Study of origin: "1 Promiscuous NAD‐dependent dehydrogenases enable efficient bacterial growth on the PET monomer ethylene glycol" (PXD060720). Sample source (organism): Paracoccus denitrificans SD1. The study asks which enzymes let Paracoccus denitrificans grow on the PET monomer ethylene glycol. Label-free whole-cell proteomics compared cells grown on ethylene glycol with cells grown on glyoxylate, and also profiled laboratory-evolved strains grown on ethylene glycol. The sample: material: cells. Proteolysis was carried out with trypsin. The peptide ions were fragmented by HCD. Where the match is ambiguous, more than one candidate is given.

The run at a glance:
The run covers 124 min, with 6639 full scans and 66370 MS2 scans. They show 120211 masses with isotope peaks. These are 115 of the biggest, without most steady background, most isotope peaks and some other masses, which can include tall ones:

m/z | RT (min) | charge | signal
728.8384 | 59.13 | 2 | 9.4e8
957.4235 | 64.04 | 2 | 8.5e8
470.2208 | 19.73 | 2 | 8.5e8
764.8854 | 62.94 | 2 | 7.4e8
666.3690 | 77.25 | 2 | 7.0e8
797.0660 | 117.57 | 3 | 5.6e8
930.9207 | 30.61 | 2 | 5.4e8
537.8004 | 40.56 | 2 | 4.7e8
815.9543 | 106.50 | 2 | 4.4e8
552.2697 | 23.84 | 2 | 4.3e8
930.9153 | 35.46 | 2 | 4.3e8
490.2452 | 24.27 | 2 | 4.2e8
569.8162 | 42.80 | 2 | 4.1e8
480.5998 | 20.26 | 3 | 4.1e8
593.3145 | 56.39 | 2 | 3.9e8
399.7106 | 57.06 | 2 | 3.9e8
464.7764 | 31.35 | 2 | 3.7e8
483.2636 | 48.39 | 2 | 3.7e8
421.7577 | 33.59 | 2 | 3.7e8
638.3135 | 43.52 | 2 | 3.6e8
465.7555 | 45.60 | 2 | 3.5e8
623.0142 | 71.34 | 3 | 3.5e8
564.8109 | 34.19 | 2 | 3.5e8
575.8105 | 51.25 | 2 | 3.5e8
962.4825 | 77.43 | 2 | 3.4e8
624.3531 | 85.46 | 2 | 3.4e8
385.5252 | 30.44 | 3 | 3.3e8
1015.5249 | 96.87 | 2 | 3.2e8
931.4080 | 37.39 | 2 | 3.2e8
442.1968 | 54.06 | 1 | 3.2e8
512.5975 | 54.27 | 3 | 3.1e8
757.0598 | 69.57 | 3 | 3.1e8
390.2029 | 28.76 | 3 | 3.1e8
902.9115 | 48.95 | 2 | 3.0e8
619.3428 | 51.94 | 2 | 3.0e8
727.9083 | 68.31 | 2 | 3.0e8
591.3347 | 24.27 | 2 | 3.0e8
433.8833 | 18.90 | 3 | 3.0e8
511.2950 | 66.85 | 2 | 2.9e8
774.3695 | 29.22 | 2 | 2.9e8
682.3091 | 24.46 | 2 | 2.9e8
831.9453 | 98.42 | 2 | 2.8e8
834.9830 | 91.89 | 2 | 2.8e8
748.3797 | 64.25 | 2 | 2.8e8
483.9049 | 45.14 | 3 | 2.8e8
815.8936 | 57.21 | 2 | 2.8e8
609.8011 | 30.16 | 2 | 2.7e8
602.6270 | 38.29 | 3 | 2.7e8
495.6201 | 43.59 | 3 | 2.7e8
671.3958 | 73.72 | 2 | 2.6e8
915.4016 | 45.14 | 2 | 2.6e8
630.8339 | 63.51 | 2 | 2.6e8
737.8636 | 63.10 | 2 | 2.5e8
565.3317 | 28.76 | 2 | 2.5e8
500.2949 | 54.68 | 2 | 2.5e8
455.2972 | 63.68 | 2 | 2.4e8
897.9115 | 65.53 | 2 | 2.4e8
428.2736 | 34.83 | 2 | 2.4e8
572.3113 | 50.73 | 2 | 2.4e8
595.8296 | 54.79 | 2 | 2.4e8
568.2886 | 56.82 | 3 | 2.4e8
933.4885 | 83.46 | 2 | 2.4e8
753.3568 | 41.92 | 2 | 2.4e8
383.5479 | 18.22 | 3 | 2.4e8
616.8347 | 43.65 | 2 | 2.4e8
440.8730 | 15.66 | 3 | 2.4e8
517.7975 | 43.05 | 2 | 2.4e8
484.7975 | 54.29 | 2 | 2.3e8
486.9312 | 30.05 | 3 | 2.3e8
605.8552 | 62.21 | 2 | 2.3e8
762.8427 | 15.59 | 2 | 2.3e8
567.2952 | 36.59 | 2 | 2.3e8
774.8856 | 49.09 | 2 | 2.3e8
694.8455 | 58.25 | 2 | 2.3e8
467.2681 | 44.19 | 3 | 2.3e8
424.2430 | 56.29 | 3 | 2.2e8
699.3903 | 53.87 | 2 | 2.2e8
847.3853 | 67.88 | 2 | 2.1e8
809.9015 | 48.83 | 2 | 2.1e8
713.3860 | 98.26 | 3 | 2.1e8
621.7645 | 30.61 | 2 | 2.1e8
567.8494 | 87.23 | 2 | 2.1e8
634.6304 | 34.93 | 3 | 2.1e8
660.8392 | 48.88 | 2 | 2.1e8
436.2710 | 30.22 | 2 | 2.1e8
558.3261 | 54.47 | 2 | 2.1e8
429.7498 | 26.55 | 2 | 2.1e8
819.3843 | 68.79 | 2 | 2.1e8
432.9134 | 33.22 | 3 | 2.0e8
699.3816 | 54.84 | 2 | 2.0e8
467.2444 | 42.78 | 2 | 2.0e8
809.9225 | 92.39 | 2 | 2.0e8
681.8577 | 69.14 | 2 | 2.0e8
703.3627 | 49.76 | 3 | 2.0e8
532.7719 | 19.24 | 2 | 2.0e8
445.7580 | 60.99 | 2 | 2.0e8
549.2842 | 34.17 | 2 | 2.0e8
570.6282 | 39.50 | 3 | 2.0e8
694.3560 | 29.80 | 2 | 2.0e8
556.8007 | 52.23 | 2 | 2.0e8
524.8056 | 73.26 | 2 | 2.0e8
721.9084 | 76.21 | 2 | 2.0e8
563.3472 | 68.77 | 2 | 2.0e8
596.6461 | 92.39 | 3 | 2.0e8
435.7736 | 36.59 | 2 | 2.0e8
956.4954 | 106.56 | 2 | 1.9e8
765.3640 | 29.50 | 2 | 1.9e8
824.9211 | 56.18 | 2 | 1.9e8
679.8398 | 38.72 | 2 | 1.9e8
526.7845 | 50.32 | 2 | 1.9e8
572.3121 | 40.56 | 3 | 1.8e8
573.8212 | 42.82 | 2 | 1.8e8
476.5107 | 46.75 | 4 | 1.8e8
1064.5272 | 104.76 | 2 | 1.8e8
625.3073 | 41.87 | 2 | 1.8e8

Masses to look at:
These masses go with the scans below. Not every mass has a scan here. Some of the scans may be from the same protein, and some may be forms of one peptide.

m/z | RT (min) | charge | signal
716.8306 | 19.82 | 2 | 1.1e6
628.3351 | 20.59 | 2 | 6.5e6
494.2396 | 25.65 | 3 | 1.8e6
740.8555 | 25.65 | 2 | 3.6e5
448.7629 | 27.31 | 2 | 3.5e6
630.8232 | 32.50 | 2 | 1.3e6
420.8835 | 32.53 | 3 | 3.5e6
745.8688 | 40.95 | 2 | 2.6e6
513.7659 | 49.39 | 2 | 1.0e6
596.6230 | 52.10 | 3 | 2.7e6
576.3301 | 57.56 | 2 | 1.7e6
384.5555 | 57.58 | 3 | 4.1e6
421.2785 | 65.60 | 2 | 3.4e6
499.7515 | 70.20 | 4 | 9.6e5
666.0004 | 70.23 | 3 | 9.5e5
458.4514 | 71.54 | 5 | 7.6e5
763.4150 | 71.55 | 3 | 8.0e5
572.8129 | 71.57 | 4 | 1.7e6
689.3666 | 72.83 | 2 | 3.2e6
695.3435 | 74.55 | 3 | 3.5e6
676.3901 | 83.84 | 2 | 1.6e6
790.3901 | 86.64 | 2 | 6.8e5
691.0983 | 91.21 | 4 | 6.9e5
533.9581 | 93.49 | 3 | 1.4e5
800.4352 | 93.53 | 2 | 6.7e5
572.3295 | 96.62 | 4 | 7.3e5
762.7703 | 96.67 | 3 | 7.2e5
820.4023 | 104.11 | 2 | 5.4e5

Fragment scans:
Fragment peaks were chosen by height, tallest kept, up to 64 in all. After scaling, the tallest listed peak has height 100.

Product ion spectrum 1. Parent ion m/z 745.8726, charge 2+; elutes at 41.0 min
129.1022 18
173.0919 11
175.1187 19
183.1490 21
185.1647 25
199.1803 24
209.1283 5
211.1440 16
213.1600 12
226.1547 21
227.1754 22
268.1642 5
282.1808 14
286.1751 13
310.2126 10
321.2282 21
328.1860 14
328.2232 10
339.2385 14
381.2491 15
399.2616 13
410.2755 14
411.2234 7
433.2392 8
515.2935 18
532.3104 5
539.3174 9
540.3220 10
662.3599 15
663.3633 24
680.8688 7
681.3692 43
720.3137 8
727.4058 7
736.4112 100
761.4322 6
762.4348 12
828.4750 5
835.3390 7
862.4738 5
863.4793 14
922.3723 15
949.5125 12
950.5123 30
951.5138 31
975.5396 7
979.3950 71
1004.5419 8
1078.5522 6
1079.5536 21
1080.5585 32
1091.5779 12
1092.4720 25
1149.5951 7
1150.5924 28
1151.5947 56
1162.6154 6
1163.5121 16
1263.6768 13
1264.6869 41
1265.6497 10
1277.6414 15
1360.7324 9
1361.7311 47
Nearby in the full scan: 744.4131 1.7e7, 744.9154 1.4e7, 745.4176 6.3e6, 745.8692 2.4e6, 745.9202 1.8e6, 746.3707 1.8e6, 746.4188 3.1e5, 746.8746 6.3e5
Best match: LLTALGSDEEATDR, probability 99%
Protein: Two component transcriptional regulator, winged helix family (Pden_0079, A1AY52)
Marked peaks: 175.1187 y1; 199.1803 a2; 227.1754 b2; 268.1642 internal-LTA-H2O; 286.1751 internal-LTA; 310.2126 b3-H2O; 328.2232 b3; 381.2491 b4-H2O; 399.2616 b4; 720.3137 y6; 835.3390 y7; 922.3723 y8; 979.3950 y9; 1092.4720 y10; 1163.5121 y11
Probably mixed in: KPLAESTVFPAATR (2+), giving 226.1547 b2; 339.2385 b3; 410.2755 b4; 515.2935 y5; 539.3174 b5; 662.3599 y6; 761.4322 y7; 862.4738 y8; 949.5125 y9; 1078.5522 y10; 1149.5951 y11

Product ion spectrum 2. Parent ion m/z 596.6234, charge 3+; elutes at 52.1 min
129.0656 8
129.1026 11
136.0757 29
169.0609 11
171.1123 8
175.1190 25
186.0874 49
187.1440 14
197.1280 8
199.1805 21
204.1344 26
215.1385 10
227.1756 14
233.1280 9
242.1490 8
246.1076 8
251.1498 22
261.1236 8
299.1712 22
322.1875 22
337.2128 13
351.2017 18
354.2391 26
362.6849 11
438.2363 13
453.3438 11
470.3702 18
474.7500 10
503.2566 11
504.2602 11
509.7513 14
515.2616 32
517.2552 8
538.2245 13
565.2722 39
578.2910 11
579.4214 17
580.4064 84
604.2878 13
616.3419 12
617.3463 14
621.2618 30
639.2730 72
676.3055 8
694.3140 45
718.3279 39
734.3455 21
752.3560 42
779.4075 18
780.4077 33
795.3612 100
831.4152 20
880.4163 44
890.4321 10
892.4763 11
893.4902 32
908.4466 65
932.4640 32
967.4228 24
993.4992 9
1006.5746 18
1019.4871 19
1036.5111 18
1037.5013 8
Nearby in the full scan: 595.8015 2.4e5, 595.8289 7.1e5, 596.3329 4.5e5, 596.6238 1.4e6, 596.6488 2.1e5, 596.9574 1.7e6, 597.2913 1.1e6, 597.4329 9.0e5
Best match: LHDGDTLQLTENEFR, probability 99%
Protein: Two component transcriptional regulator, winged helix family (Pden_0079, A1AY52)
Marked peaks: 175.1190 y1; 187.1440 internal-TL-CO; 197.1280 internal-TL-H2O; 215.1385 internal-TL; 242.1490 internal-LQ; 251.1498 b2; 322.1875 y2; 509.7513 y8-H2O(2+); 538.2245 b5; 565.2722 y4; 621.2618 b6-H2O; 639.2730 b6; 676.3055 y5-H2O; 694.3140 y5; 734.3455 b7-H2O; 752.3560 b7; 795.3612 y6; 880.4163 b8; 890.4321 y7-H2O; 908.4466 y7; 993.4992 b9; 1019.4871 y8-NH3; 1036.5111 y8

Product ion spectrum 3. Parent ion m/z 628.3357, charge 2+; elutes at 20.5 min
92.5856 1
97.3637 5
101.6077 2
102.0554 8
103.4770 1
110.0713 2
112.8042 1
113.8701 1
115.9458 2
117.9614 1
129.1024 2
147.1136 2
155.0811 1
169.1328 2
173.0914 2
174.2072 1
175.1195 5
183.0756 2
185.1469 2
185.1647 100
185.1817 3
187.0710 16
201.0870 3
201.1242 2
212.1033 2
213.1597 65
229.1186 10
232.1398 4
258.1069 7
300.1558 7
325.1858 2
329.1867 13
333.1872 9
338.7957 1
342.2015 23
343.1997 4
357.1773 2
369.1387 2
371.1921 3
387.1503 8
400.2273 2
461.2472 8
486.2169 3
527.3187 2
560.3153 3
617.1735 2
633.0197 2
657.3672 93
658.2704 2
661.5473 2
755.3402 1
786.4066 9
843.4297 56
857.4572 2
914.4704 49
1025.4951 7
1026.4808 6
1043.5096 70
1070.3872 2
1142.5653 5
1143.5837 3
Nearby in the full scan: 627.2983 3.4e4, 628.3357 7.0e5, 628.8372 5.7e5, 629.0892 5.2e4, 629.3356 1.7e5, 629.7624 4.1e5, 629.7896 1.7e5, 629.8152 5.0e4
Best match: IVEAGEPVQTGR, probability 99%
Protein: Uncharacterized protein (Pden_2758, A1B5P8)
Marked peaks: 102.0554 imm. E; 173.0914 internal-EA-CO; 175.1195 y1; 183.0756 internal-EA-H2O; 185.1647 a2; 187.0710 internal-GE; 201.0870 internal-EA; 201.1242 internal-VE-CO; 213.1597 b2; 229.1186 internal-VE; 232.1398 y2; 258.1069 internal-EAG; 300.1558 internal-VEA; 325.1858 internal-PVQ; 329.1867 y6(2+); 333.1872 y3; 342.2015 b3; 357.1773 internal-VEAG; 387.1503 internal-EAGE; 461.2472 y4; 560.3153 y5; 657.3672 y6; 786.4066 y7; 843.4297 y8; 914.4704 y9; 1025.4951 y10-H2O; 1026.4808 y10-NH3; 1043.5096 y10

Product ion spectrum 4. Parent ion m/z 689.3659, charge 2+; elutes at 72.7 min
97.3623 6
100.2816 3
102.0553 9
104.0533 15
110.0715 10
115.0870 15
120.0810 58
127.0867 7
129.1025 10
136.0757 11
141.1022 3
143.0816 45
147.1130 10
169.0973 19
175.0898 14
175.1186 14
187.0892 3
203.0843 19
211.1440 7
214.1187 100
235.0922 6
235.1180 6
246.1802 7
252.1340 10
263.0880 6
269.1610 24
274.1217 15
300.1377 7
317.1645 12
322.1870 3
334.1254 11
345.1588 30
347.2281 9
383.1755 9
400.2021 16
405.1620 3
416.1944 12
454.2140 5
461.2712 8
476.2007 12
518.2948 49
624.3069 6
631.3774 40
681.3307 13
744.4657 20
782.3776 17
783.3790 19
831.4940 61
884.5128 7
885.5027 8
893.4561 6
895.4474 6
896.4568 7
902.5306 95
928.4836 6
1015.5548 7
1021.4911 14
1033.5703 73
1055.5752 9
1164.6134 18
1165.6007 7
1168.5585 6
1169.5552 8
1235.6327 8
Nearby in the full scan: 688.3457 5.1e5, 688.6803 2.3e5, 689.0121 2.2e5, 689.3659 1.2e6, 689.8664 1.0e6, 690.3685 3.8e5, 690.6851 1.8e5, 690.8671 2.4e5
Best match: AAAMMASLLGNTVK, probability 99%
Protein: Uncharacterized protein (Pden_2758, A1B5P8)
Marked peaks: 104.0533 imm. M; 115.0870 a2; 129.1025 y1-H2O; 143.0816 b2; 147.1130 y1; 175.0898 internal-AM-CO; 203.0843 internal-AM; 214.1187 b3; 235.0922 internal-MM-CO; 246.1802 y2; 263.0880 internal-MM; 274.1217 internal-AAM; 317.1645 a4; 334.1254 internal-AMM; 345.1588 b4; 347.2281 y3; 405.1620 internal-AAMM; 461.2712 y4; 476.2007 b5; 518.2948 y5; 631.3774 y6; 744.4657 y7; 831.4940 y8; 884.5128 y9-H2O; 885.5027 y9-NH3; 902.5306 y9; 1015.5548 y10-H2O; 1033.5703 y10; 1164.6134 y11
Probably mixed in: HPLAVSTADEFLTGSTFNR (3+), giving 175.1186 y1; 235.1180 b2; 624.3069 y5; 681.3307 y6; 782.3776 y7; 1021.4911 b10; 1168.5585 b11

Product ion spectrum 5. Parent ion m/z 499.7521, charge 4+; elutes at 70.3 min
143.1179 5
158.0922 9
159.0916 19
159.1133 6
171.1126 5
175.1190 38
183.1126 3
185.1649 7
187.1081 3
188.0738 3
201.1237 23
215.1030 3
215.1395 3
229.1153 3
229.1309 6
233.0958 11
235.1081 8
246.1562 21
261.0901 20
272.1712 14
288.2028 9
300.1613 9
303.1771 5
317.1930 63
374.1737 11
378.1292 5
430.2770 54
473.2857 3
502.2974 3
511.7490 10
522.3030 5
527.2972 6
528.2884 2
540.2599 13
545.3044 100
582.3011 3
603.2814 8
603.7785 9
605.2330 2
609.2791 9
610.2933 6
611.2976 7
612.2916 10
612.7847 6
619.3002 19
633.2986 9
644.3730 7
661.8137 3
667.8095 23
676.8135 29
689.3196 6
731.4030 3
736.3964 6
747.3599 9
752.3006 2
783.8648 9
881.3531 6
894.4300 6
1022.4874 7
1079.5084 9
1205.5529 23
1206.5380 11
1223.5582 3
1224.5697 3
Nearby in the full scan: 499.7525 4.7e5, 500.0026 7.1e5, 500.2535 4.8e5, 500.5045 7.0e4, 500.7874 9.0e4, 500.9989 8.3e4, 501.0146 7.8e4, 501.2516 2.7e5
Best match: MELVHHFQGWSVDLAAR, probability 99%
Protein: Two component transcriptional regulator, winged helix family (Pden_0079, A1AY52)
Marked peaks: 158.0922 y1-NH3; 159.0916 imm. W; 159.1133 internal-SV-CO; 175.1190 y1; 187.1081 internal-SV; 215.1030 internal-VD; 229.1309 y2-NH3; 233.0958 a2; 246.1562 y2; 261.0901 b2; 317.1930 y3; 374.1737 b3; 430.2770 y4; 511.7490 b8(2+); 527.2972 y5-H2O; 540.2599 b9(2+); 545.3044 y5; 633.2986 b10(2+); 644.3730 y6; 667.8095 b11-H2O(2+); 676.8135 b11(2+); 731.4030 y7; 747.3599 b6; 783.8648 b13(2+); 894.4300 b7; 1022.4874 b8; 1079.5084 b9

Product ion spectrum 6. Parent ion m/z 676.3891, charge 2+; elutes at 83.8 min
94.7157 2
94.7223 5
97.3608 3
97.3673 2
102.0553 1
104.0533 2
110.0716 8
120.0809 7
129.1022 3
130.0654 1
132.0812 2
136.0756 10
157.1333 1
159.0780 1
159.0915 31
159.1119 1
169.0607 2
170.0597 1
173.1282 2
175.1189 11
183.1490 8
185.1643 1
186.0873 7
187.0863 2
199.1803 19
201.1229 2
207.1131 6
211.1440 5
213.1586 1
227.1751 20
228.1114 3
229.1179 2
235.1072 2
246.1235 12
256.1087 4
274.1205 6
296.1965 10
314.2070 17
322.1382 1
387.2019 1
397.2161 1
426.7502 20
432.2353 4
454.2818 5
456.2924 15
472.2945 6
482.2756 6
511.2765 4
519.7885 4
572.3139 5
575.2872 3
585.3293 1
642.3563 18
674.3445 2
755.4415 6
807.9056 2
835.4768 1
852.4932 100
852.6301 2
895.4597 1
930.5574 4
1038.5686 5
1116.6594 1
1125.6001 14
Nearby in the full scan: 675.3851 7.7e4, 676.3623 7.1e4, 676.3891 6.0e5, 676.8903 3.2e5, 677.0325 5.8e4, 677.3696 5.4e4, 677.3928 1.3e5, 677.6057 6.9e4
Best match: LLSWPIGEPAIR, probability 99%
Protein: Transcriptional regulator, LysR family (Pden_4118, A1B9I8)
Marked peaks: 102.0553 imm. E; 159.0915 imm. W; 173.1282 internal-LS-CO; 175.1189 y1; 183.1490 internal-PI-CO; 199.1803 a2; 201.1229 internal-LS; 211.1440 internal-PI; 227.1751 b2; 246.1235 internal-SW-CO; 256.1087 internal-SW-H2O; 274.1205 internal-SW; 296.1965 b3-H2O; 314.2070 b3; 387.2019 internal-LSW; 426.7502 y8(2+); 456.2924 y4; 482.2756 b4-H2O; 511.2765 y9-NH3(2+); 519.7885 y9(2+); 585.3293 y5; 642.3563 y6; 755.4415 y7; 852.4932 y8; 1038.5686 y9; 1125.6001 y10

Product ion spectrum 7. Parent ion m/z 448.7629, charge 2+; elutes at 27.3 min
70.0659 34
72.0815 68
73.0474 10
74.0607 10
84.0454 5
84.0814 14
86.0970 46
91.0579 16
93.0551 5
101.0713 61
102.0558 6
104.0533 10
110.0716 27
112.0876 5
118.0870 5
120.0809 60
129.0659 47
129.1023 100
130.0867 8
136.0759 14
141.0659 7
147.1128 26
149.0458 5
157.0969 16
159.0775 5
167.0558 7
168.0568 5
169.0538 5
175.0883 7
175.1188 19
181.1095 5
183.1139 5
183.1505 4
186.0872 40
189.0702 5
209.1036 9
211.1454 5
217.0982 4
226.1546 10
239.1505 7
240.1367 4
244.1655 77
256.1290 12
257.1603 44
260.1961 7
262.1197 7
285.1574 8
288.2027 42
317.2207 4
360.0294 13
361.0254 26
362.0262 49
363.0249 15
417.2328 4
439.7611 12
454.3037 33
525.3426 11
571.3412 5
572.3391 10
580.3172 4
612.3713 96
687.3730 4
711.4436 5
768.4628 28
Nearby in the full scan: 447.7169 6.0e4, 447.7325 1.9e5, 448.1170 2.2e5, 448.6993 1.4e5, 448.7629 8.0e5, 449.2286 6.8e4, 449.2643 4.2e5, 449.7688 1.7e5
Best match: GAGVSAPLPK, probability 99%
Protein: Uncharacterized protein (Pden_2758, A1B5P8)
Marked peaks: 70.0659 imm. P; 72.0815 imm. V; 84.0814 imm. K-NH3; 86.0970 imm. L/I; 101.0713 a2; 129.0659 b2; 129.1023 y1-H2O; 130.0867 y1-NH3; 141.0659 internal-SA-H2O; 147.1128 y1; 157.0969 internal-GV; 159.0775 internal-SA; 183.1505 internal-PL-CO; 186.0872 b3; 211.1454 internal-PL; 226.1546 y2-H2O; 244.1655 y2; 256.1290 internal-SAP; 257.1603 a4; 285.1574 b4; 439.7611 precursor-H2O(2+); 454.3037 y4; 525.3426 y5; 612.3713 y6; 711.4436 y7; 768.4628 y8

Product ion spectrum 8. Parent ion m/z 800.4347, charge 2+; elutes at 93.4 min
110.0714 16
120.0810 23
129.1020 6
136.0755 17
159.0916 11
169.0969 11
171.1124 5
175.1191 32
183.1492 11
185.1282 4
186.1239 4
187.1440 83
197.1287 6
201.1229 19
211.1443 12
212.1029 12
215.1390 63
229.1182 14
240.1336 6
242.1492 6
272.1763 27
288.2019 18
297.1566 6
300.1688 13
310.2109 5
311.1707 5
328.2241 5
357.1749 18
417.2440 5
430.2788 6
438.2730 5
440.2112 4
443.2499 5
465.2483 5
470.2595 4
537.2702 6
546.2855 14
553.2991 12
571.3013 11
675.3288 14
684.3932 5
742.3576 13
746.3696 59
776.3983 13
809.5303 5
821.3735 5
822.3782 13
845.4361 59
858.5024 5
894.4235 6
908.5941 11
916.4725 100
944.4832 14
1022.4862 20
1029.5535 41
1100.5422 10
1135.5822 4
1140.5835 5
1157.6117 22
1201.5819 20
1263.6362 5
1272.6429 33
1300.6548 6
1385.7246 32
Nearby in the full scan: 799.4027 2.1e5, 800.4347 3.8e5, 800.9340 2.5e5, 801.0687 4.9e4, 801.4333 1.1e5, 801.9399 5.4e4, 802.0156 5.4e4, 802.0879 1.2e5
Best match: TILDQLAVAEEEIR, probability 99%
Protein: Transcriptional regulator, LysR family (Pden_4118, A1B9I8)
Marked peaks: 171.1124 internal-AV; 175.1191 y1; 185.1282 internal-LA; 187.1440 a2; 197.1287 b2-H2O; 201.1229 internal-LD-CO; 215.1390 b2; 229.1182 internal-LD; 242.1492 internal-QL; 288.2019 y2; 310.2109 b3-H2O; 328.2241 b3; 357.1749 internal-LDQ; 417.2440 y3; 443.2499 b4; 470.2595 internal-ILDQ; 546.2855 y4; 553.2991 b5-H2O; 571.3013 b5; 675.3288 y5; 684.3932 b6; 746.3696 y6; 845.4361 y7; 916.4725 y8; 1029.5535 y9; 1140.5835 y10-NH3; 1157.6117 y10; 1272.6429 y11; 1385.7246 y12

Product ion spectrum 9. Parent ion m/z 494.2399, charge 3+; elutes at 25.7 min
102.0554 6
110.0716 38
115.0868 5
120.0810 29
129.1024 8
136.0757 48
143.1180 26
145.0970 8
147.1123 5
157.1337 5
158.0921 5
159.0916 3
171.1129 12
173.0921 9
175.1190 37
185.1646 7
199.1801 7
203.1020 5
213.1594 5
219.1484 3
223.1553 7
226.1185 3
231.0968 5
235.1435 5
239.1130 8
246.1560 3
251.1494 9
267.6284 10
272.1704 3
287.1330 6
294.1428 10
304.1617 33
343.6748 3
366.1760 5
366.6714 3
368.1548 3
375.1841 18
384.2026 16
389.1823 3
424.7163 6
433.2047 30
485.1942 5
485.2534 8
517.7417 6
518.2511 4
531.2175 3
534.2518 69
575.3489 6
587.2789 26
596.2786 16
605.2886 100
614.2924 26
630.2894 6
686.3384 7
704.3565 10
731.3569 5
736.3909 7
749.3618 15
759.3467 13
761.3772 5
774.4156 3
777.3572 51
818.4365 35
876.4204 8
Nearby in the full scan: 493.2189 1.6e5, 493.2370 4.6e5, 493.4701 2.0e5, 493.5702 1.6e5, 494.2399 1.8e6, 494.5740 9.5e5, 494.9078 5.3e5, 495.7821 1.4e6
Best match: FVHTEYVATEER, probability 99%
Protein: Formate dehydrogenase alpha subunit (Pden_2856, A1B5Z6)
Marked peaks: 102.0554 imm. E; 110.0716 imm. H; 120.0810 imm. F; 136.0757 imm. Y; 143.1180 internal-VA-CO; 145.0970 internal-AT-CO; 158.0921 y1-NH3; 171.1129 internal-VA; 173.0921 internal-AT; 175.1190 y1; 203.1020 internal-TE-CO; 219.1484 a2; 231.0968 internal-TE; 239.1130 internal-HT; 267.6284 y4(2+); 287.1330 y2-NH3; 294.1428 y5-H2O(2+); 304.1617 y2; 343.6748 y6-H2O(2+); 368.1548 internal-HTE; 384.2026 b3; 389.1823 b6(2+); 433.2047 y3; 485.2534 b4; 531.2175 internal-HTEY; 534.2518 y4; 587.2789 y5-H2O; 596.2786 b5-H2O; 605.2886 y5; 614.2924 b5; 704.3565 y6; 749.3618 a6; 759.3467 b6-H2O; 777.3572 b6; 876.4204 b7

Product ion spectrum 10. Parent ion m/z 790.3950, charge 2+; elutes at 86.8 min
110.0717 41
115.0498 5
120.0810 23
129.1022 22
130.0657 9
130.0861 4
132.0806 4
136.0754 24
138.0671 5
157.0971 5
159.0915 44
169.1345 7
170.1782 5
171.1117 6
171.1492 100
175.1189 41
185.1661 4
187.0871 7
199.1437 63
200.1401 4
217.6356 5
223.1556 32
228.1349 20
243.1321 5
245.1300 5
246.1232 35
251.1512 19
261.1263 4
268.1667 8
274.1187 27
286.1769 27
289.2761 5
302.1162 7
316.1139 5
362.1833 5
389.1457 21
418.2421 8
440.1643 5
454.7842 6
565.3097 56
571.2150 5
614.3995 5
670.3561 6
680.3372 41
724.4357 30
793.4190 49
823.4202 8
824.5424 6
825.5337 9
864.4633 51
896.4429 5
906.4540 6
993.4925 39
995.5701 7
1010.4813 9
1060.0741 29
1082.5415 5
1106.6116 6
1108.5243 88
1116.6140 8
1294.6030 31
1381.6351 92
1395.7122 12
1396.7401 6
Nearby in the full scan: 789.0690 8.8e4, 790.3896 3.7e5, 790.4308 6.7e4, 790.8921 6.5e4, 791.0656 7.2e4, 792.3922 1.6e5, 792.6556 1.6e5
Best match: VVSWDEALDFAATR, probability 90%
Protein: Formate dehydrogenase alpha subunit (Pden_2856, A1B5Z6)
Marked peaks: 120.0810 imm. F; 159.0915 imm. W; 171.1492 a2; 175.1189 y1; 199.1437 b2; 246.1232 internal-SW-CO; 268.1667 b3-H2O; 274.1187 internal-SW; 286.1769 b3; 316.1139 internal-DEA; 389.1457 internal-SWD; 418.2421 y4; 565.3097 y5; 680.3372 y6; 793.4190 y7; 864.4633 y8; 993.4925 y9; 1108.5243 y10; 1294.6030 y11; 1381.6351 y12

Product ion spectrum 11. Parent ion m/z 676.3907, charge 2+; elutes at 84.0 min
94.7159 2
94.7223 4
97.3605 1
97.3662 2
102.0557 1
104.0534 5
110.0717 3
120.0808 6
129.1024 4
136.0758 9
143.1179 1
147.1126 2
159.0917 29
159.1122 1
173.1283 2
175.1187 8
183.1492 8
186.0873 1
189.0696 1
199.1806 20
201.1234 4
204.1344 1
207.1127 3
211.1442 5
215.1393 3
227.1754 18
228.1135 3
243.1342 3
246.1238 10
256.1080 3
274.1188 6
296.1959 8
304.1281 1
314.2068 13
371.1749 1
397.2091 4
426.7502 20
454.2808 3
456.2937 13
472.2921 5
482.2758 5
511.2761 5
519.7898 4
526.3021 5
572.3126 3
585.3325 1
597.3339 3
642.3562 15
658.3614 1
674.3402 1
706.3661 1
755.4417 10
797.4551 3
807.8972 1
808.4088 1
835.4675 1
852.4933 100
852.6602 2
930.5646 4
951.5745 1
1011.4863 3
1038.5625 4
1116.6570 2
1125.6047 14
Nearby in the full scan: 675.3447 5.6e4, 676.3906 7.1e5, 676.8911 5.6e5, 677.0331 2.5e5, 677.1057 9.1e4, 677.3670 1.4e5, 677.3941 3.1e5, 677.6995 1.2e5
Same precursor as scan 6 and at about the same time. Shared peaks include scan 6's y5, y6, y7, y8, y8(2+), y9, y9(2+) and y10.
Best match: LLSWPIGEPAIR, probability 99%
Protein: Transcriptional regulator, LysR family (Pden_4118, A1B9I8)
Marked peaks: 102.0557 imm. E; 159.0917 imm. W; 173.1283 internal-LS-CO; 175.1187 y1; 183.1492 internal-PI-CO; 199.1806 a2; 201.1234 internal-LS; 211.1442 internal-PI; 227.1754 b2; 246.1238 internal-SW-CO; 256.1080 internal-SW-H2O; 274.1188 internal-SW; 296.1959 b3-H2O; 314.2068 b3; 397.2091 internal-PIGE; 426.7502 y8(2+); 456.2937 y4; 482.2758 b4-H2O; 511.2761 y9-NH3(2+); 519.7898 y9(2+); 585.3325 y5; 597.3339 b5; 642.3562 y6; 755.4417 y7; 835.4675 y8-NH3; 852.4933 y8; 1038.5625 y9; 1125.6047 y10

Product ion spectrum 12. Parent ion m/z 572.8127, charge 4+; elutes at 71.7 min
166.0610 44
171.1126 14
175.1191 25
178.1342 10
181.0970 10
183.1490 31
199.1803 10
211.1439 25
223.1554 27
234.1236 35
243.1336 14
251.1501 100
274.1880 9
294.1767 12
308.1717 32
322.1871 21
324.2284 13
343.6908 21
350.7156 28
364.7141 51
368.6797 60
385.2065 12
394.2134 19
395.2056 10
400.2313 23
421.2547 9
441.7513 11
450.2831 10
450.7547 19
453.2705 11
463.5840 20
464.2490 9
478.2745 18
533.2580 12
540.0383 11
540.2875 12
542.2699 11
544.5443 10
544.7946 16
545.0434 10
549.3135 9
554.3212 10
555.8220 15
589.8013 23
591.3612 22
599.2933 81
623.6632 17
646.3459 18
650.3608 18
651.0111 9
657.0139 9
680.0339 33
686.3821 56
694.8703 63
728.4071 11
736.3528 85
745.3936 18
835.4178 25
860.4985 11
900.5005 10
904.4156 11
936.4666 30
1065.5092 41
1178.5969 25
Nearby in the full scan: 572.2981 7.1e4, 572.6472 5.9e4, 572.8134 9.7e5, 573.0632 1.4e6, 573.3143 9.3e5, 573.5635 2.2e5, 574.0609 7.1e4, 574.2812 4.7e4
Best match: LHAVLGHATPLIETVHGFGYR, probability 99%
Protein: Two component transcriptional regulator, winged helix family (Pden_0079, A1AY52)
Marked peaks: 171.1126 internal-AV; 175.1191 y1; 183.1490 internal-PL-CO; 211.1439 internal-PL; 223.1554 a2; 243.1336 internal-IE; 251.1501 b2; 308.1717 internal-HAV; 322.1871 b3; 324.2284 internal-PLI; 364.7141 b7(2+); 368.6797 y6(2+); 395.2056 y3; 400.2313 b8(2+); 421.2547 b4; 441.7513 b9-H2O(2+); 450.7547 b9(2+); 453.2705 internal-PLIE; 463.5840 y12(3+); 533.2580 y9(2+); 542.2699 y4; 544.5443 y20(4+); 544.7946 y20(4+) 13C; 545.0434 y20(4+) 13C2; 554.3212 internal-PLIET; 555.8220 b11(2+); 589.8013 y10(2+); 591.3612 b6; 599.2933 y5; 646.3459 y11(2+); 680.0339 y19(3+); 694.8703 y12(2+); 736.3528 y6; 745.3936 y13(2+); 835.4178 y7; 900.5005 b9; 936.4666 y8; 1065.5092 y9; 1178.5969 y10

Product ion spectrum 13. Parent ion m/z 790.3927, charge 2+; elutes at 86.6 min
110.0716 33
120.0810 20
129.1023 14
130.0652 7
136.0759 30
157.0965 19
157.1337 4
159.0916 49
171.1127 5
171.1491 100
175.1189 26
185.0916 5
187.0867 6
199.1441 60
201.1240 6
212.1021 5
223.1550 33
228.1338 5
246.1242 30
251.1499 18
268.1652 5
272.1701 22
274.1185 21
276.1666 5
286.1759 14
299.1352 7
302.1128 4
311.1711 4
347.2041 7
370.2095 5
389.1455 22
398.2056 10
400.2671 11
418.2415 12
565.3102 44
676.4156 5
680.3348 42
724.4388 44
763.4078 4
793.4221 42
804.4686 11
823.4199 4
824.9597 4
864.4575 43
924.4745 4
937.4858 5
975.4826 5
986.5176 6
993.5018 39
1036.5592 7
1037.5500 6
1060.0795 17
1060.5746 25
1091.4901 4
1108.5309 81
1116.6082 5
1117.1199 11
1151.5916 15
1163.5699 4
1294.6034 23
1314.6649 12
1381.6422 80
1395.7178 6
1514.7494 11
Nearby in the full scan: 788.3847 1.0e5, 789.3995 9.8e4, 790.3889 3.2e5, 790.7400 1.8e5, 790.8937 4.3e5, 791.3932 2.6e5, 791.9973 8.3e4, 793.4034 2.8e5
Same precursor as scan 10 and at about the same time. The peaks in common include that scan's y5, y6, y7, y8, y9, y10, y11 and y12.
Best match: VVSWDEALDFAATR, probability 99%
Protein: Formate dehydrogenase alpha subunit (Pden_2856, A1B5Z6)
Marked peaks: 120.0810 imm. F; 159.0916 imm. W; 171.1491 a2; 175.1189 y1; 199.1441 b2; 246.1242 internal-SW-CO; 268.1652 b3-H2O; 274.1185 internal-SW; 276.1666 y2; 286.1759 b3; 302.1128 internal-WD; 347.2041 y3; 389.1455 internal-SWD; 418.2415 y4; 565.3102 y5; 680.3348 y6; 793.4221 y7; 864.4575 y8; 975.4826 y9-H2O; 993.5018 y9; 1108.5309 y10; 1294.6034 y11; 1381.6422 y12

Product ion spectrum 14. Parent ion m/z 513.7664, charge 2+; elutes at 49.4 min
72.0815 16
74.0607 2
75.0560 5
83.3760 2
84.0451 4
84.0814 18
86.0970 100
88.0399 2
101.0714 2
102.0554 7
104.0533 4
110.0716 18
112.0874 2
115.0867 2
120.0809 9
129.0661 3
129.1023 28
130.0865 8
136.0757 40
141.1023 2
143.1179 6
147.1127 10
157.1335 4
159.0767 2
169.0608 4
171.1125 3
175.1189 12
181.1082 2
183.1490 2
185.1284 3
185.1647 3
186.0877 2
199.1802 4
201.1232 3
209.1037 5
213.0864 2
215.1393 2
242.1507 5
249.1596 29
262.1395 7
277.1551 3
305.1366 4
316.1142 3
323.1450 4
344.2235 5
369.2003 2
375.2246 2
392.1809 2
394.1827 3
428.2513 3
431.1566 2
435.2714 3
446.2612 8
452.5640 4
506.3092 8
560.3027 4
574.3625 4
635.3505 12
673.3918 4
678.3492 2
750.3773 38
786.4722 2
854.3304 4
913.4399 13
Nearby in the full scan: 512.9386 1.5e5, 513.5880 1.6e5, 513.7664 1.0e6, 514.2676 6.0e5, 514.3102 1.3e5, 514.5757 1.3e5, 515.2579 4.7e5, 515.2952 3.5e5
Best match: LYDEAFIR, probability 99%
Protein: Formate dehydrogenase alpha subunit (Pden_2856, A1B5Z6)
Marked peaks: 84.0451 imm. E-H2O; 86.0970 imm. L/I; 88.0399 imm. D; 102.0554 imm. E; 112.0874 imm. R-NH3; 120.0809 imm. F; 136.0757 imm. Y; 175.1189 y1; 249.1596 a2; 277.1551 b2; 316.1142 internal-DEA; 392.1809 b3; 435.2714 y3; 506.3092 y4; 635.3505 y5; 750.3773 y6; 913.4399 y7

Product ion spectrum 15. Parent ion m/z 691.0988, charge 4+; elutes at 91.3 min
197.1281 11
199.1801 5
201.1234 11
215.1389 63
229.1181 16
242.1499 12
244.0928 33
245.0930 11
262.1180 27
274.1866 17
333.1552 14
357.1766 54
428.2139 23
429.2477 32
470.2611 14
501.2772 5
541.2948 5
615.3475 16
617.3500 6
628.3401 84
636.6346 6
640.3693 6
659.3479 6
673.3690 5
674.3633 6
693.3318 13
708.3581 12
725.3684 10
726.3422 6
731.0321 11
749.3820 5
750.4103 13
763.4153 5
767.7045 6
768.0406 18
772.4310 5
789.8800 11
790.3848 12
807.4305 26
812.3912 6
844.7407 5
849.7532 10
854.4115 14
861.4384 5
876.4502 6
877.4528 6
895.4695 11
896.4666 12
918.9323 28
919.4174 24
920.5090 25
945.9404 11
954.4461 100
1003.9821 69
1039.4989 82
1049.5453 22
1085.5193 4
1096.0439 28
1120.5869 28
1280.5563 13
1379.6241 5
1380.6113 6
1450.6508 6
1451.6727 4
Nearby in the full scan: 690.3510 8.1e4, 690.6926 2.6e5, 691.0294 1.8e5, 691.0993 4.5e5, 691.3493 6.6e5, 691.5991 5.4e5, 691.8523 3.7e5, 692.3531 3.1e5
Best match: TILDQLAVAEEEIRGHENDPAGEVR, probability 99%
Protein: Transcriptional regulator, LysR family (Pden_4118, A1B9I8)
Marked peaks: 197.1281 b2-H2O; 201.1234 internal-LD-CO; 215.1389 b2; 229.1181 internal-LD; 242.1499 internal-QL; 244.0928 internal-DQ; 274.1866 y2; 357.1766 internal-LDQ; 428.2139 internal-DQLA; 470.2611 internal-ILDQ; 628.3401 y6; 636.6346 y17(3+); 693.3318 y19(3+); 725.3684 y13(2+); 726.3422 y7-NH3; 731.0321 y20(3+); 768.0406 b21(3+); 789.8800 y14(2+); 790.3848 y14(2+) 13C; 849.7532 y23(3+); 854.4115 y15(2+); 918.9323 y16(2+); 945.9404 y17-NH3(2+); 954.4461 y17(2+); 1003.9821 y18(2+); 1039.4989 y19(2+); 1096.0439 y20(2+)

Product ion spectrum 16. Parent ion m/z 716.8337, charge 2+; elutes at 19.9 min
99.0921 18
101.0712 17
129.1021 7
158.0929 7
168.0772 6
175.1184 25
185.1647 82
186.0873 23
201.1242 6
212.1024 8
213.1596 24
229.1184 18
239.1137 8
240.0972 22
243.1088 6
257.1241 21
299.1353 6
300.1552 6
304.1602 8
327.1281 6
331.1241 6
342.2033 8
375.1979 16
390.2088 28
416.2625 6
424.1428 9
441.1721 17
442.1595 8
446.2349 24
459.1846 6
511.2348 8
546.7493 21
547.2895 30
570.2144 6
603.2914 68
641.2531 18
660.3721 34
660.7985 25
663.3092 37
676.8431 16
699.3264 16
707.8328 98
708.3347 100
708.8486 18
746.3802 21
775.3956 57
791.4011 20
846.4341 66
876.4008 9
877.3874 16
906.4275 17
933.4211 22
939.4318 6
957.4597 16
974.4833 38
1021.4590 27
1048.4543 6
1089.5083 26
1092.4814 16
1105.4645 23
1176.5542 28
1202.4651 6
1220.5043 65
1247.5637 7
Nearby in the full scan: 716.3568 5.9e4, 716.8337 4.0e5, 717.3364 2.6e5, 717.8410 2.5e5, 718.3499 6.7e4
Best match: QGASDQADLTAAER, probability 99%
Protein: Membrane protein, putative (Pden_0835, A1B0A3)
Marked peaks: 101.0712 a1; 158.0929 a2; 168.0772 b2-H2O; 175.1184 y1; 186.0873 b2; 239.1137 b3-H2O; 240.0972 b3-NH3; 257.1241 b3; 300.1552 internal-ADL; 304.1602 y2; 327.1281 b4-NH3; 331.1241 internal-SDQ; 375.1979 y3; 441.1721 b5-H2O; 442.1595 b5-NH3; 446.2349 y4; 459.1846 b5; 547.2895 y5; 570.2144 b6-NH3; 641.2531 b7-NH3; 660.3721 y6; 707.8328 precursor-H2O(2+); 708.3347 precursor-NH3(2+); 775.3956 y7; 846.4341 y8; 957.4597 y9-NH3; 974.4833 y9; 1089.5083 y10; 1176.5542 y11; 1247.5637 y12
Probably mixed in: LDLADDKGTDGTGR (2+), giving 229.1184 b2; 342.2033 b3; 390.2088 y4; 663.3092 y7; 791.4011 y8; 906.4275 y9; 1021.4590 y10

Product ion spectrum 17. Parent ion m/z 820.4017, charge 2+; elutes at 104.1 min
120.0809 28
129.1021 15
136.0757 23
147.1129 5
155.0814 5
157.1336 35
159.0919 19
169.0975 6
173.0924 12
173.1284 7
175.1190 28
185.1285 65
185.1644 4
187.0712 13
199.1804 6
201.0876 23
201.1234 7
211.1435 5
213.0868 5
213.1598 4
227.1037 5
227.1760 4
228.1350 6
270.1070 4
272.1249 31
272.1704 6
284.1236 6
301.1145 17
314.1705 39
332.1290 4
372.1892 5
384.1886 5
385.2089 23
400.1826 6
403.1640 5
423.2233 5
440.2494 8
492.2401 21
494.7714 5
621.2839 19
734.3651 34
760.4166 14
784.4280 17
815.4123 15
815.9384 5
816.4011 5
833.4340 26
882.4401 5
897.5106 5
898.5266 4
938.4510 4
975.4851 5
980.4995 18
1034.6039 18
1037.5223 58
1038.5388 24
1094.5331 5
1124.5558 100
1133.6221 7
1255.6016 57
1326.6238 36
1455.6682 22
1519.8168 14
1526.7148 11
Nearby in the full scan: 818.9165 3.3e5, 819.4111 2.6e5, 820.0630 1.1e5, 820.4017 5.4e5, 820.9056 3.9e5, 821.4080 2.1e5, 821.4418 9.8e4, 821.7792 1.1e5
Best match: IAEAMSGFVLEWMR, probability 99%
Protein: Transcriptional regulator, LysR family (Pden_4118, A1B9I8)
Marked peaks: 120.0809 imm. F; 157.1336 a2; 159.0919 imm. W; 173.0924 internal-AE-CO; 175.1190 y1; 185.1285 b2; 185.1644 internal-VL-CO; 201.0876 internal-AE; 213.1598 internal-VL; 272.1249 internal-AEA; 314.1705 b3; 332.1290 internal-EAM; 385.2089 b4; 403.1640 internal-AEAM; 492.2401 y3; 621.2839 y4; 734.3651 y5; 816.4011 y6-NH3; 833.4340 y6; 980.4995 y7; 1037.5223 y8; 1124.5558 y9; 1255.6016 y10; 1326.6238 y11; 1455.6682 y12; 1526.7148 y13

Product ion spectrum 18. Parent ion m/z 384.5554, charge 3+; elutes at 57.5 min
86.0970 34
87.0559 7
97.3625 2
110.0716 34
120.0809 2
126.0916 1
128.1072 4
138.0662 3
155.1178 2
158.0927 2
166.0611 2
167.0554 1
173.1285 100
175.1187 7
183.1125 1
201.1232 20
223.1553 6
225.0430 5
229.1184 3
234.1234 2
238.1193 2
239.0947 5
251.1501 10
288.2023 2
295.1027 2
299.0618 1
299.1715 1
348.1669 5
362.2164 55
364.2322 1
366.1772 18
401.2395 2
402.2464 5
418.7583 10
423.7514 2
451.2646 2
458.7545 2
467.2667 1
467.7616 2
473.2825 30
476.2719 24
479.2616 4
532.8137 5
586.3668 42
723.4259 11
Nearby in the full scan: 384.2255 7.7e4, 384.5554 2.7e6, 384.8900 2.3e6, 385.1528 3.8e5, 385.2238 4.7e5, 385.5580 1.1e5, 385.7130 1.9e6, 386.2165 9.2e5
Best match: SLDLHLANLR, probability 99%
Protein: Uncharacterized protein (Pden_2758, A1B5P8)
Marked peaks: 86.0970 imm. L/I; 87.0559 imm. N; 110.0716 imm. H; 158.0927 y1-NH3; 173.1285 a2; 175.1187 y1; 183.1125 b2-H2O; 201.1232 b2; 223.1553 internal-LH-CO; 229.1184 internal-LD; 251.1501 internal-LH; 288.2023 y2; 299.1715 internal-LAN; 362.2164 y6(2+); 364.2322 internal-LHL; 366.1772 internal-DLH; 402.2464 y3; 418.7583 y7(2+); 467.2667 y8-H2O(2+); 467.7616 y8-NH3(2+); 473.2825 y4; 476.2719 y8(2+); 479.2616 internal-LDLH; 532.8137 y9(2+); 586.3668 y5; 723.4259 y6

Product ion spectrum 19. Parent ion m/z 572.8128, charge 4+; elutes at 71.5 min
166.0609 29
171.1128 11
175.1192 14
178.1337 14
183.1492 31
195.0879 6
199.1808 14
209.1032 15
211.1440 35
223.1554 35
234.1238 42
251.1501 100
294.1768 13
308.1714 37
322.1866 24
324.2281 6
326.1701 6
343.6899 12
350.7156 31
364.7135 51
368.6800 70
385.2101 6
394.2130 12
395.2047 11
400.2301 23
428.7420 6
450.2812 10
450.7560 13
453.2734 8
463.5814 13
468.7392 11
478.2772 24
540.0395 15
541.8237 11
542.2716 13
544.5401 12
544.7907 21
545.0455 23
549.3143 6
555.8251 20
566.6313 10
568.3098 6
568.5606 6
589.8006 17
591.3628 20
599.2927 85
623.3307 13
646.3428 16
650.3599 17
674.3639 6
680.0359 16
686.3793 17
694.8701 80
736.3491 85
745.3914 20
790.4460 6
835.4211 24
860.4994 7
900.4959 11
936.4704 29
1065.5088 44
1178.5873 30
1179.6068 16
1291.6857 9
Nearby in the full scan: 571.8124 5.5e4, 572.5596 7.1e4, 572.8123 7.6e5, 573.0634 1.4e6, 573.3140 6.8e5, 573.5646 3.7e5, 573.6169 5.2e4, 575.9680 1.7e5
Same precursor as scan 12 and at about the same time. The peaks in common include scan 12's y10, y10(2+), y11(2+), y12(2+), y12(3+), y13(2+), y19(3+) and y20(4+).
Best match: LHAVLGHATPLIETVHGFGYR, probability 99%
Protein: Two component transcriptional regulator, winged helix family (Pden_0079, A1AY52)
Marked peaks: 171.1128 internal-AV; 175.1192 y1; 183.1492 internal-PL-CO; 195.0879 internal-GH; 209.1032 internal-HA; 211.1440 internal-PL; 223.1554 a2; 251.1501 b2; 308.1714 internal-HAV; 322.1866 b3; 324.2281 internal-PLI; 364.7135 b7(2+); 368.6800 y6(2+); 395.2047 y3; 400.2301 b8(2+); 450.7560 b9(2+); 453.2734 internal-PLIE; 463.5814 y12(3+); 468.7392 y8(2+); 542.2716 y4; 544.5401 y20(4+); 544.7907 y20(4+) 13C; 545.0455 y20(4+) 13C2; 555.8251 b11(2+); 566.6313 y15(3+); 568.3098 precursor-H2O(4+); 568.5606 precursor-NH3(4+); 589.8006 y10(2+); 591.3628 b6; 599.2927 y5; 623.3307 y17(3+); 646.3428 y11(2+); 680.0359 y19(3+); 694.8701 y12(2+); 736.3491 y6; 745.3914 y13(2+); 835.4211 y7; 900.4959 b9; 936.4704 y8; 1065.5088 y9; 1178.5873 y10; 1291.6857 y11

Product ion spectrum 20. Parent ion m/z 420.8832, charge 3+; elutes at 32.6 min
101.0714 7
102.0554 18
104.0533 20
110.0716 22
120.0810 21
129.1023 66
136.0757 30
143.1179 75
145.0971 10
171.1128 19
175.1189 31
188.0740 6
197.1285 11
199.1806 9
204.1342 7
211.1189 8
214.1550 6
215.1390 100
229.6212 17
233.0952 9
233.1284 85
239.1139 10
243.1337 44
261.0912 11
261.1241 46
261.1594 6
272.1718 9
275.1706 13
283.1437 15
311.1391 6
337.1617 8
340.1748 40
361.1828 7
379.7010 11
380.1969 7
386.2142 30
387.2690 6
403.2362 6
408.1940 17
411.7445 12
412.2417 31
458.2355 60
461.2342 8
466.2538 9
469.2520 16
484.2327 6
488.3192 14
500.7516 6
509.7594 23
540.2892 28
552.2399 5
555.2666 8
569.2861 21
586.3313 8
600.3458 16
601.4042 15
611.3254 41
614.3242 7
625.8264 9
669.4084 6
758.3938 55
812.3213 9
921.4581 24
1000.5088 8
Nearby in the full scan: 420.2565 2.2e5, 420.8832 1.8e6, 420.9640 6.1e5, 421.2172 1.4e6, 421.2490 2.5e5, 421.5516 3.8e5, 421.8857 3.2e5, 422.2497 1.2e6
Best match: LEPYFAAGHAGK, probability 99%
Protein: Uncharacterized protein (Pden_2758, A1B5P8)
Marked peaks: 102.0554 imm. E; 110.0716 imm. H; 120.0810 imm. F; 129.1023 y1-H2O; 136.0757 imm. Y; 204.1342 y2; 215.1390 a2; 243.1337 b2; 275.1706 y3; 337.1617 internal-AAGH; 340.1748 y10(3+); 379.7010 y8(2+); 408.1940 internal-PYF; 461.2342 y9(2+); 469.2520 y5; 509.7594 y10(2+); 540.2892 y6; 611.3254 y7; 758.3938 y8; 921.4581 y9
Probably mixed in: AVMEIHDDALKPGER (4+), giving 171.1128 b2; 175.1189 y1; 361.1828 y3; 458.2355 y4; 586.3313 y5; 1000.5088 y9

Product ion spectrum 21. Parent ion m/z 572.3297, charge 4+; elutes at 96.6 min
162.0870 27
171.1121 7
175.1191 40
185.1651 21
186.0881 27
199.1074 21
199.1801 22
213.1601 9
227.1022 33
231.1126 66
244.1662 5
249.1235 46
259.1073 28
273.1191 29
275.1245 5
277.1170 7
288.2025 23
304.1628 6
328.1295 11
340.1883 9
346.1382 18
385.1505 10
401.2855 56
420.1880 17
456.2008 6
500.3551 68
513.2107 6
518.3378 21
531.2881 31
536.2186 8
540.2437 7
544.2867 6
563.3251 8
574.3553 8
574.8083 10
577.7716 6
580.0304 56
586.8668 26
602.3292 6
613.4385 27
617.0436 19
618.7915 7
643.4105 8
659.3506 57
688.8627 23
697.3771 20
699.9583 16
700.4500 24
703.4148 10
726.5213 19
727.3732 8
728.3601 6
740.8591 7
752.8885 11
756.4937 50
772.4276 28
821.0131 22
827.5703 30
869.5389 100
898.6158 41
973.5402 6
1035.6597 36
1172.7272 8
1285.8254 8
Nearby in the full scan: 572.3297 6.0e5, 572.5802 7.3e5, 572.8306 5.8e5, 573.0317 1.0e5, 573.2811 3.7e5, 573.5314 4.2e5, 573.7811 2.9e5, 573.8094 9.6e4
Best match: EFSGQPELLLHHATLIVLIR, probability 99%
Protein: Uncharacterized protein (Pden_2758, A1B5P8)
Marked peaks: 175.1191 y1; 185.1651 internal-IV-CO; 186.0881 internal-GQ; 199.1074 internal-PE-CO; 213.1601 internal-IV; 227.1022 internal-PE; 249.1235 a2; 259.1073 b2-H2O; 273.1191 internal-SGQ; 275.1245 internal-HH; 277.1170 b2; 288.2025 y2; 340.1883 internal-PEL; 346.1382 b3-H2O; 401.2855 y3; 420.1880 internal-FSGQ; 500.3551 y4; 518.3378 y9(2+); 580.0304 y15(3+); 586.8668 y10(2+); 613.4385 y5; 643.4105 y11(2+); 699.9583 y12(2+); 703.4148 internal-PELLLH; 726.5213 y6; 756.4937 y13(2+); 821.0131 y14(2+); 827.5703 y7; 869.5389 y15(2+); 898.6158 y8; 1035.6597 y9; 1172.7272 y10

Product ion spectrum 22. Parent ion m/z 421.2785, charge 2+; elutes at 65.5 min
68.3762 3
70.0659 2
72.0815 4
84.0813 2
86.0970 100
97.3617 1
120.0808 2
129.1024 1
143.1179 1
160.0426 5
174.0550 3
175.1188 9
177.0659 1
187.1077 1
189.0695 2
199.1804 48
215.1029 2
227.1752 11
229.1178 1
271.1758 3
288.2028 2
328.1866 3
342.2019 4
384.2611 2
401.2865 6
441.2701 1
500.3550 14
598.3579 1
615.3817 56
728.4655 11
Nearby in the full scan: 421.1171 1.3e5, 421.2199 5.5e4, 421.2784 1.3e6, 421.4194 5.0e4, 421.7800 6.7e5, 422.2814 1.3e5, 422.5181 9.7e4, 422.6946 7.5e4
Best match: LLDVLIR, probability 99%
Protein: Two component transcriptional regulator, winged helix family (Pden_0079, A1AY52)
Marked peaks: 72.0815 imm. V; 86.0970 imm. L/I; 175.1188 y1; 187.1077 internal-DV-CO; 199.1804 a2; 215.1029 internal-DV; 227.1752 b2; 229.1178 internal-LD; 271.1758 y2-NH3; 288.2028 y2; 328.1866 internal-LDV; 342.2019 b3; 384.2611 y3-NH3; 401.2865 y3; 441.2701 b4; 500.3550 y4; 598.3579 y5-NH3; 615.3817 y5; 728.4655 y6

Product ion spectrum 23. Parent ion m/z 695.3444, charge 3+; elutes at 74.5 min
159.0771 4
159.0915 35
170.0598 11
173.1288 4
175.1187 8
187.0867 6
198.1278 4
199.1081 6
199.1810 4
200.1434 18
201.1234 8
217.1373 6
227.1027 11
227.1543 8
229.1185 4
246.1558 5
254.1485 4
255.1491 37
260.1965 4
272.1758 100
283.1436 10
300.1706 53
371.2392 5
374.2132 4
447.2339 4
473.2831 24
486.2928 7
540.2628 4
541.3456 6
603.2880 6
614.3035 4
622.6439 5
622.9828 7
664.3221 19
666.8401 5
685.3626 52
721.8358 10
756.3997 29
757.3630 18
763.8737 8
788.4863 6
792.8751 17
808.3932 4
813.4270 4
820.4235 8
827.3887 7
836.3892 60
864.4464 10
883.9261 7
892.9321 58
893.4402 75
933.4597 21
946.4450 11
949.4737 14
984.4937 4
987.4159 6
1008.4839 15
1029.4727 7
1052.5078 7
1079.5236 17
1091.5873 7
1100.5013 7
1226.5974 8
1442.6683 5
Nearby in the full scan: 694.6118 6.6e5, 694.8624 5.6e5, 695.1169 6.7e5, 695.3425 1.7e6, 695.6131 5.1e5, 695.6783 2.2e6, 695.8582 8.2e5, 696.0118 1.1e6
Best match: WLISAADTFADHAPDVQAR, probability 99%
Protein: Uncharacterized protein (Pden_2758, A1B5P8)
Marked peaks: 159.0771 internal-SA; 159.0915 imm. W; 173.1288 internal-IS-CO; 175.1187 y1; 201.1234 internal-IS; 246.1558 y2; 272.1758 a2; 300.1706 b2; 374.2132 y3; 447.2339 y8(2+); 473.2831 y4; 540.2628 y10(2+); 664.3221 y12(2+); 685.3626 y6; 721.8358 y13(2+); 756.3997 y7; 792.8751 y15(2+); 827.3887 y16-H2O(2+); 836.3892 y16(2+); 883.9261 y17-H2O(2+); 892.9321 y17(2+); 893.4402 y17(2+) 13C; 946.4450 b18-H2O(2+); 949.4737 y18(2+); 1008.4839 y9; 1079.5236 y10; 1226.5974 y11; 1442.6683 y13

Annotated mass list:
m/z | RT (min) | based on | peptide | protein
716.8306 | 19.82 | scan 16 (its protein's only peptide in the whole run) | QGASDQADLTAAER | Membrane protein, putative (A1B0A3) (rests on one peptide)
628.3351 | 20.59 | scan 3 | IVEAGEPVQTGR | Uncharacterized protein (A1B5P8)
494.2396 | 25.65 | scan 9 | FVHTEYVATEER | Formate dehydrogenase alpha subunit (A1B5Z6)
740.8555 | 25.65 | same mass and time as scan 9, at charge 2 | FVHTEYVATEER | Formate dehydrogenase alpha subunit (A1B5Z6)
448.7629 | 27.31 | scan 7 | GAGVSAPLPK | Uncharacterized protein (A1B5P8)
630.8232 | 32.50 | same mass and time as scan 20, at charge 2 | LEPYFAAGHAGK | Uncharacterized protein (A1B5P8)
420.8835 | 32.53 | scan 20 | LEPYFAAGHAGK | Uncharacterized protein (A1B5P8)
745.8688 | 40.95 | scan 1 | LLTALGSDEEATDR | Two component transcriptional regulator, winged helix family (A1AY52)
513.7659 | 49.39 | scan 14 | LYDEAFIR | Formate dehydrogenase alpha subunit (A1B5Z6)
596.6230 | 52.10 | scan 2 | LHDGDTLQLTENEFR | Two component transcriptional regulator, winged helix family (A1AY52)
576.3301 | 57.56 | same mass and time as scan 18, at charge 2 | SLDLHLANLR | Uncharacterized protein (A1B5P8)
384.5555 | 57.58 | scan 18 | SLDLHLANLR | Uncharacterized protein (A1B5P8)
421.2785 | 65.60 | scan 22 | LLDVLIR | Two component transcriptional regulator, winged helix family (A1AY52)
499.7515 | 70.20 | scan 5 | MELVHHFQGWSVDLAAR | Two component transcriptional regulator, winged helix family (A1AY52)
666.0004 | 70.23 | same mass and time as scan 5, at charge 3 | MELVHHFQGWSVDLAAR | Two component transcriptional regulator, winged helix family (A1AY52)
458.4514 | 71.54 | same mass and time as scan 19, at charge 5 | LHAVLGHATPLIETVHGFGYR | Two component transcriptional regulator, winged helix family (A1AY52)
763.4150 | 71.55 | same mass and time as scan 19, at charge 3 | LHAVLGHATPLIETVHGFGYR | Two component transcriptional regulator, winged helix family (A1AY52)
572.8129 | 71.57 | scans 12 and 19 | LHAVLGHATPLIETVHGFGYR | Two component transcriptional regulator, winged helix family (A1AY52)
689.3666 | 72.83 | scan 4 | AAAMMASLLGNTVK | Uncharacterized protein (A1B5P8)
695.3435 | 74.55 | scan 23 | WLISAADTFADHAPDVQAR | Uncharacterized protein (A1B5P8)
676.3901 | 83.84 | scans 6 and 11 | LLSWPIGEPAIR | Transcriptional regulator, LysR family (A1B9I8)
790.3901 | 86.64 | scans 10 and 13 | VVSWDEALDFAATR | Formate dehydrogenase alpha subunit (A1B5Z6)
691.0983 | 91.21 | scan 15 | TILDQLAVAEEEIRGHENDPAGEVR | Transcriptional regulator, LysR family (A1B9I8)
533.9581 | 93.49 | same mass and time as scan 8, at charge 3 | TILDQLAVAEEEIR | Transcriptional regulator, LysR family (A1B9I8)
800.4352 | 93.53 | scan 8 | TILDQLAVAEEEIR | Transcriptional regulator, LysR family (A1B9I8)
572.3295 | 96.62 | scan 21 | EFSGQPELLLHHATLIVLIR | Uncharacterized protein (A1B5P8)
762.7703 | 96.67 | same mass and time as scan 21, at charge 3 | EFSGQPELLLHHATLIVLIR | Uncharacterized protein (A1B5P8)
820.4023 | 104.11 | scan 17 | IAEAMSGFVLEWMR | Transcriptional regulator, LysR family (A1B9I8)

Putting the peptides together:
- Scans 1, 2, 5, 12, 19 and 22: 5 peptides of Two component transcriptional regulator, winged helix family (Pden_0079, A1AY52). These scans cover residues 134-150, 154-175, 186-199 and 212-232 of its 238 residues.
- Scans 3, 4, 7, 18, 20, 21 and 23: 7 peptides of Uncharacterized protein (Pden_2758, A1B5P8). These scans cover residues 60-71, 75-84, 86-105, 136-168, 178-187 and 221-232 of its 267 residues.
- Scans 6, 8, 11, 15 and 17: 4 peptides of Transcriptional regulator, LysR family (Pden_4118, A1B9I8). These scans cover residues 71-95, 125-138 and 260-271 of its 324 residues.
- Scans 9, 10, 13 and 14: 3 peptides of Formate dehydrogenase alpha subunit (Pden_2856, A1B5Z6). These scans cover residues 323-336, 488-495 and 804-815 of its 959 residues.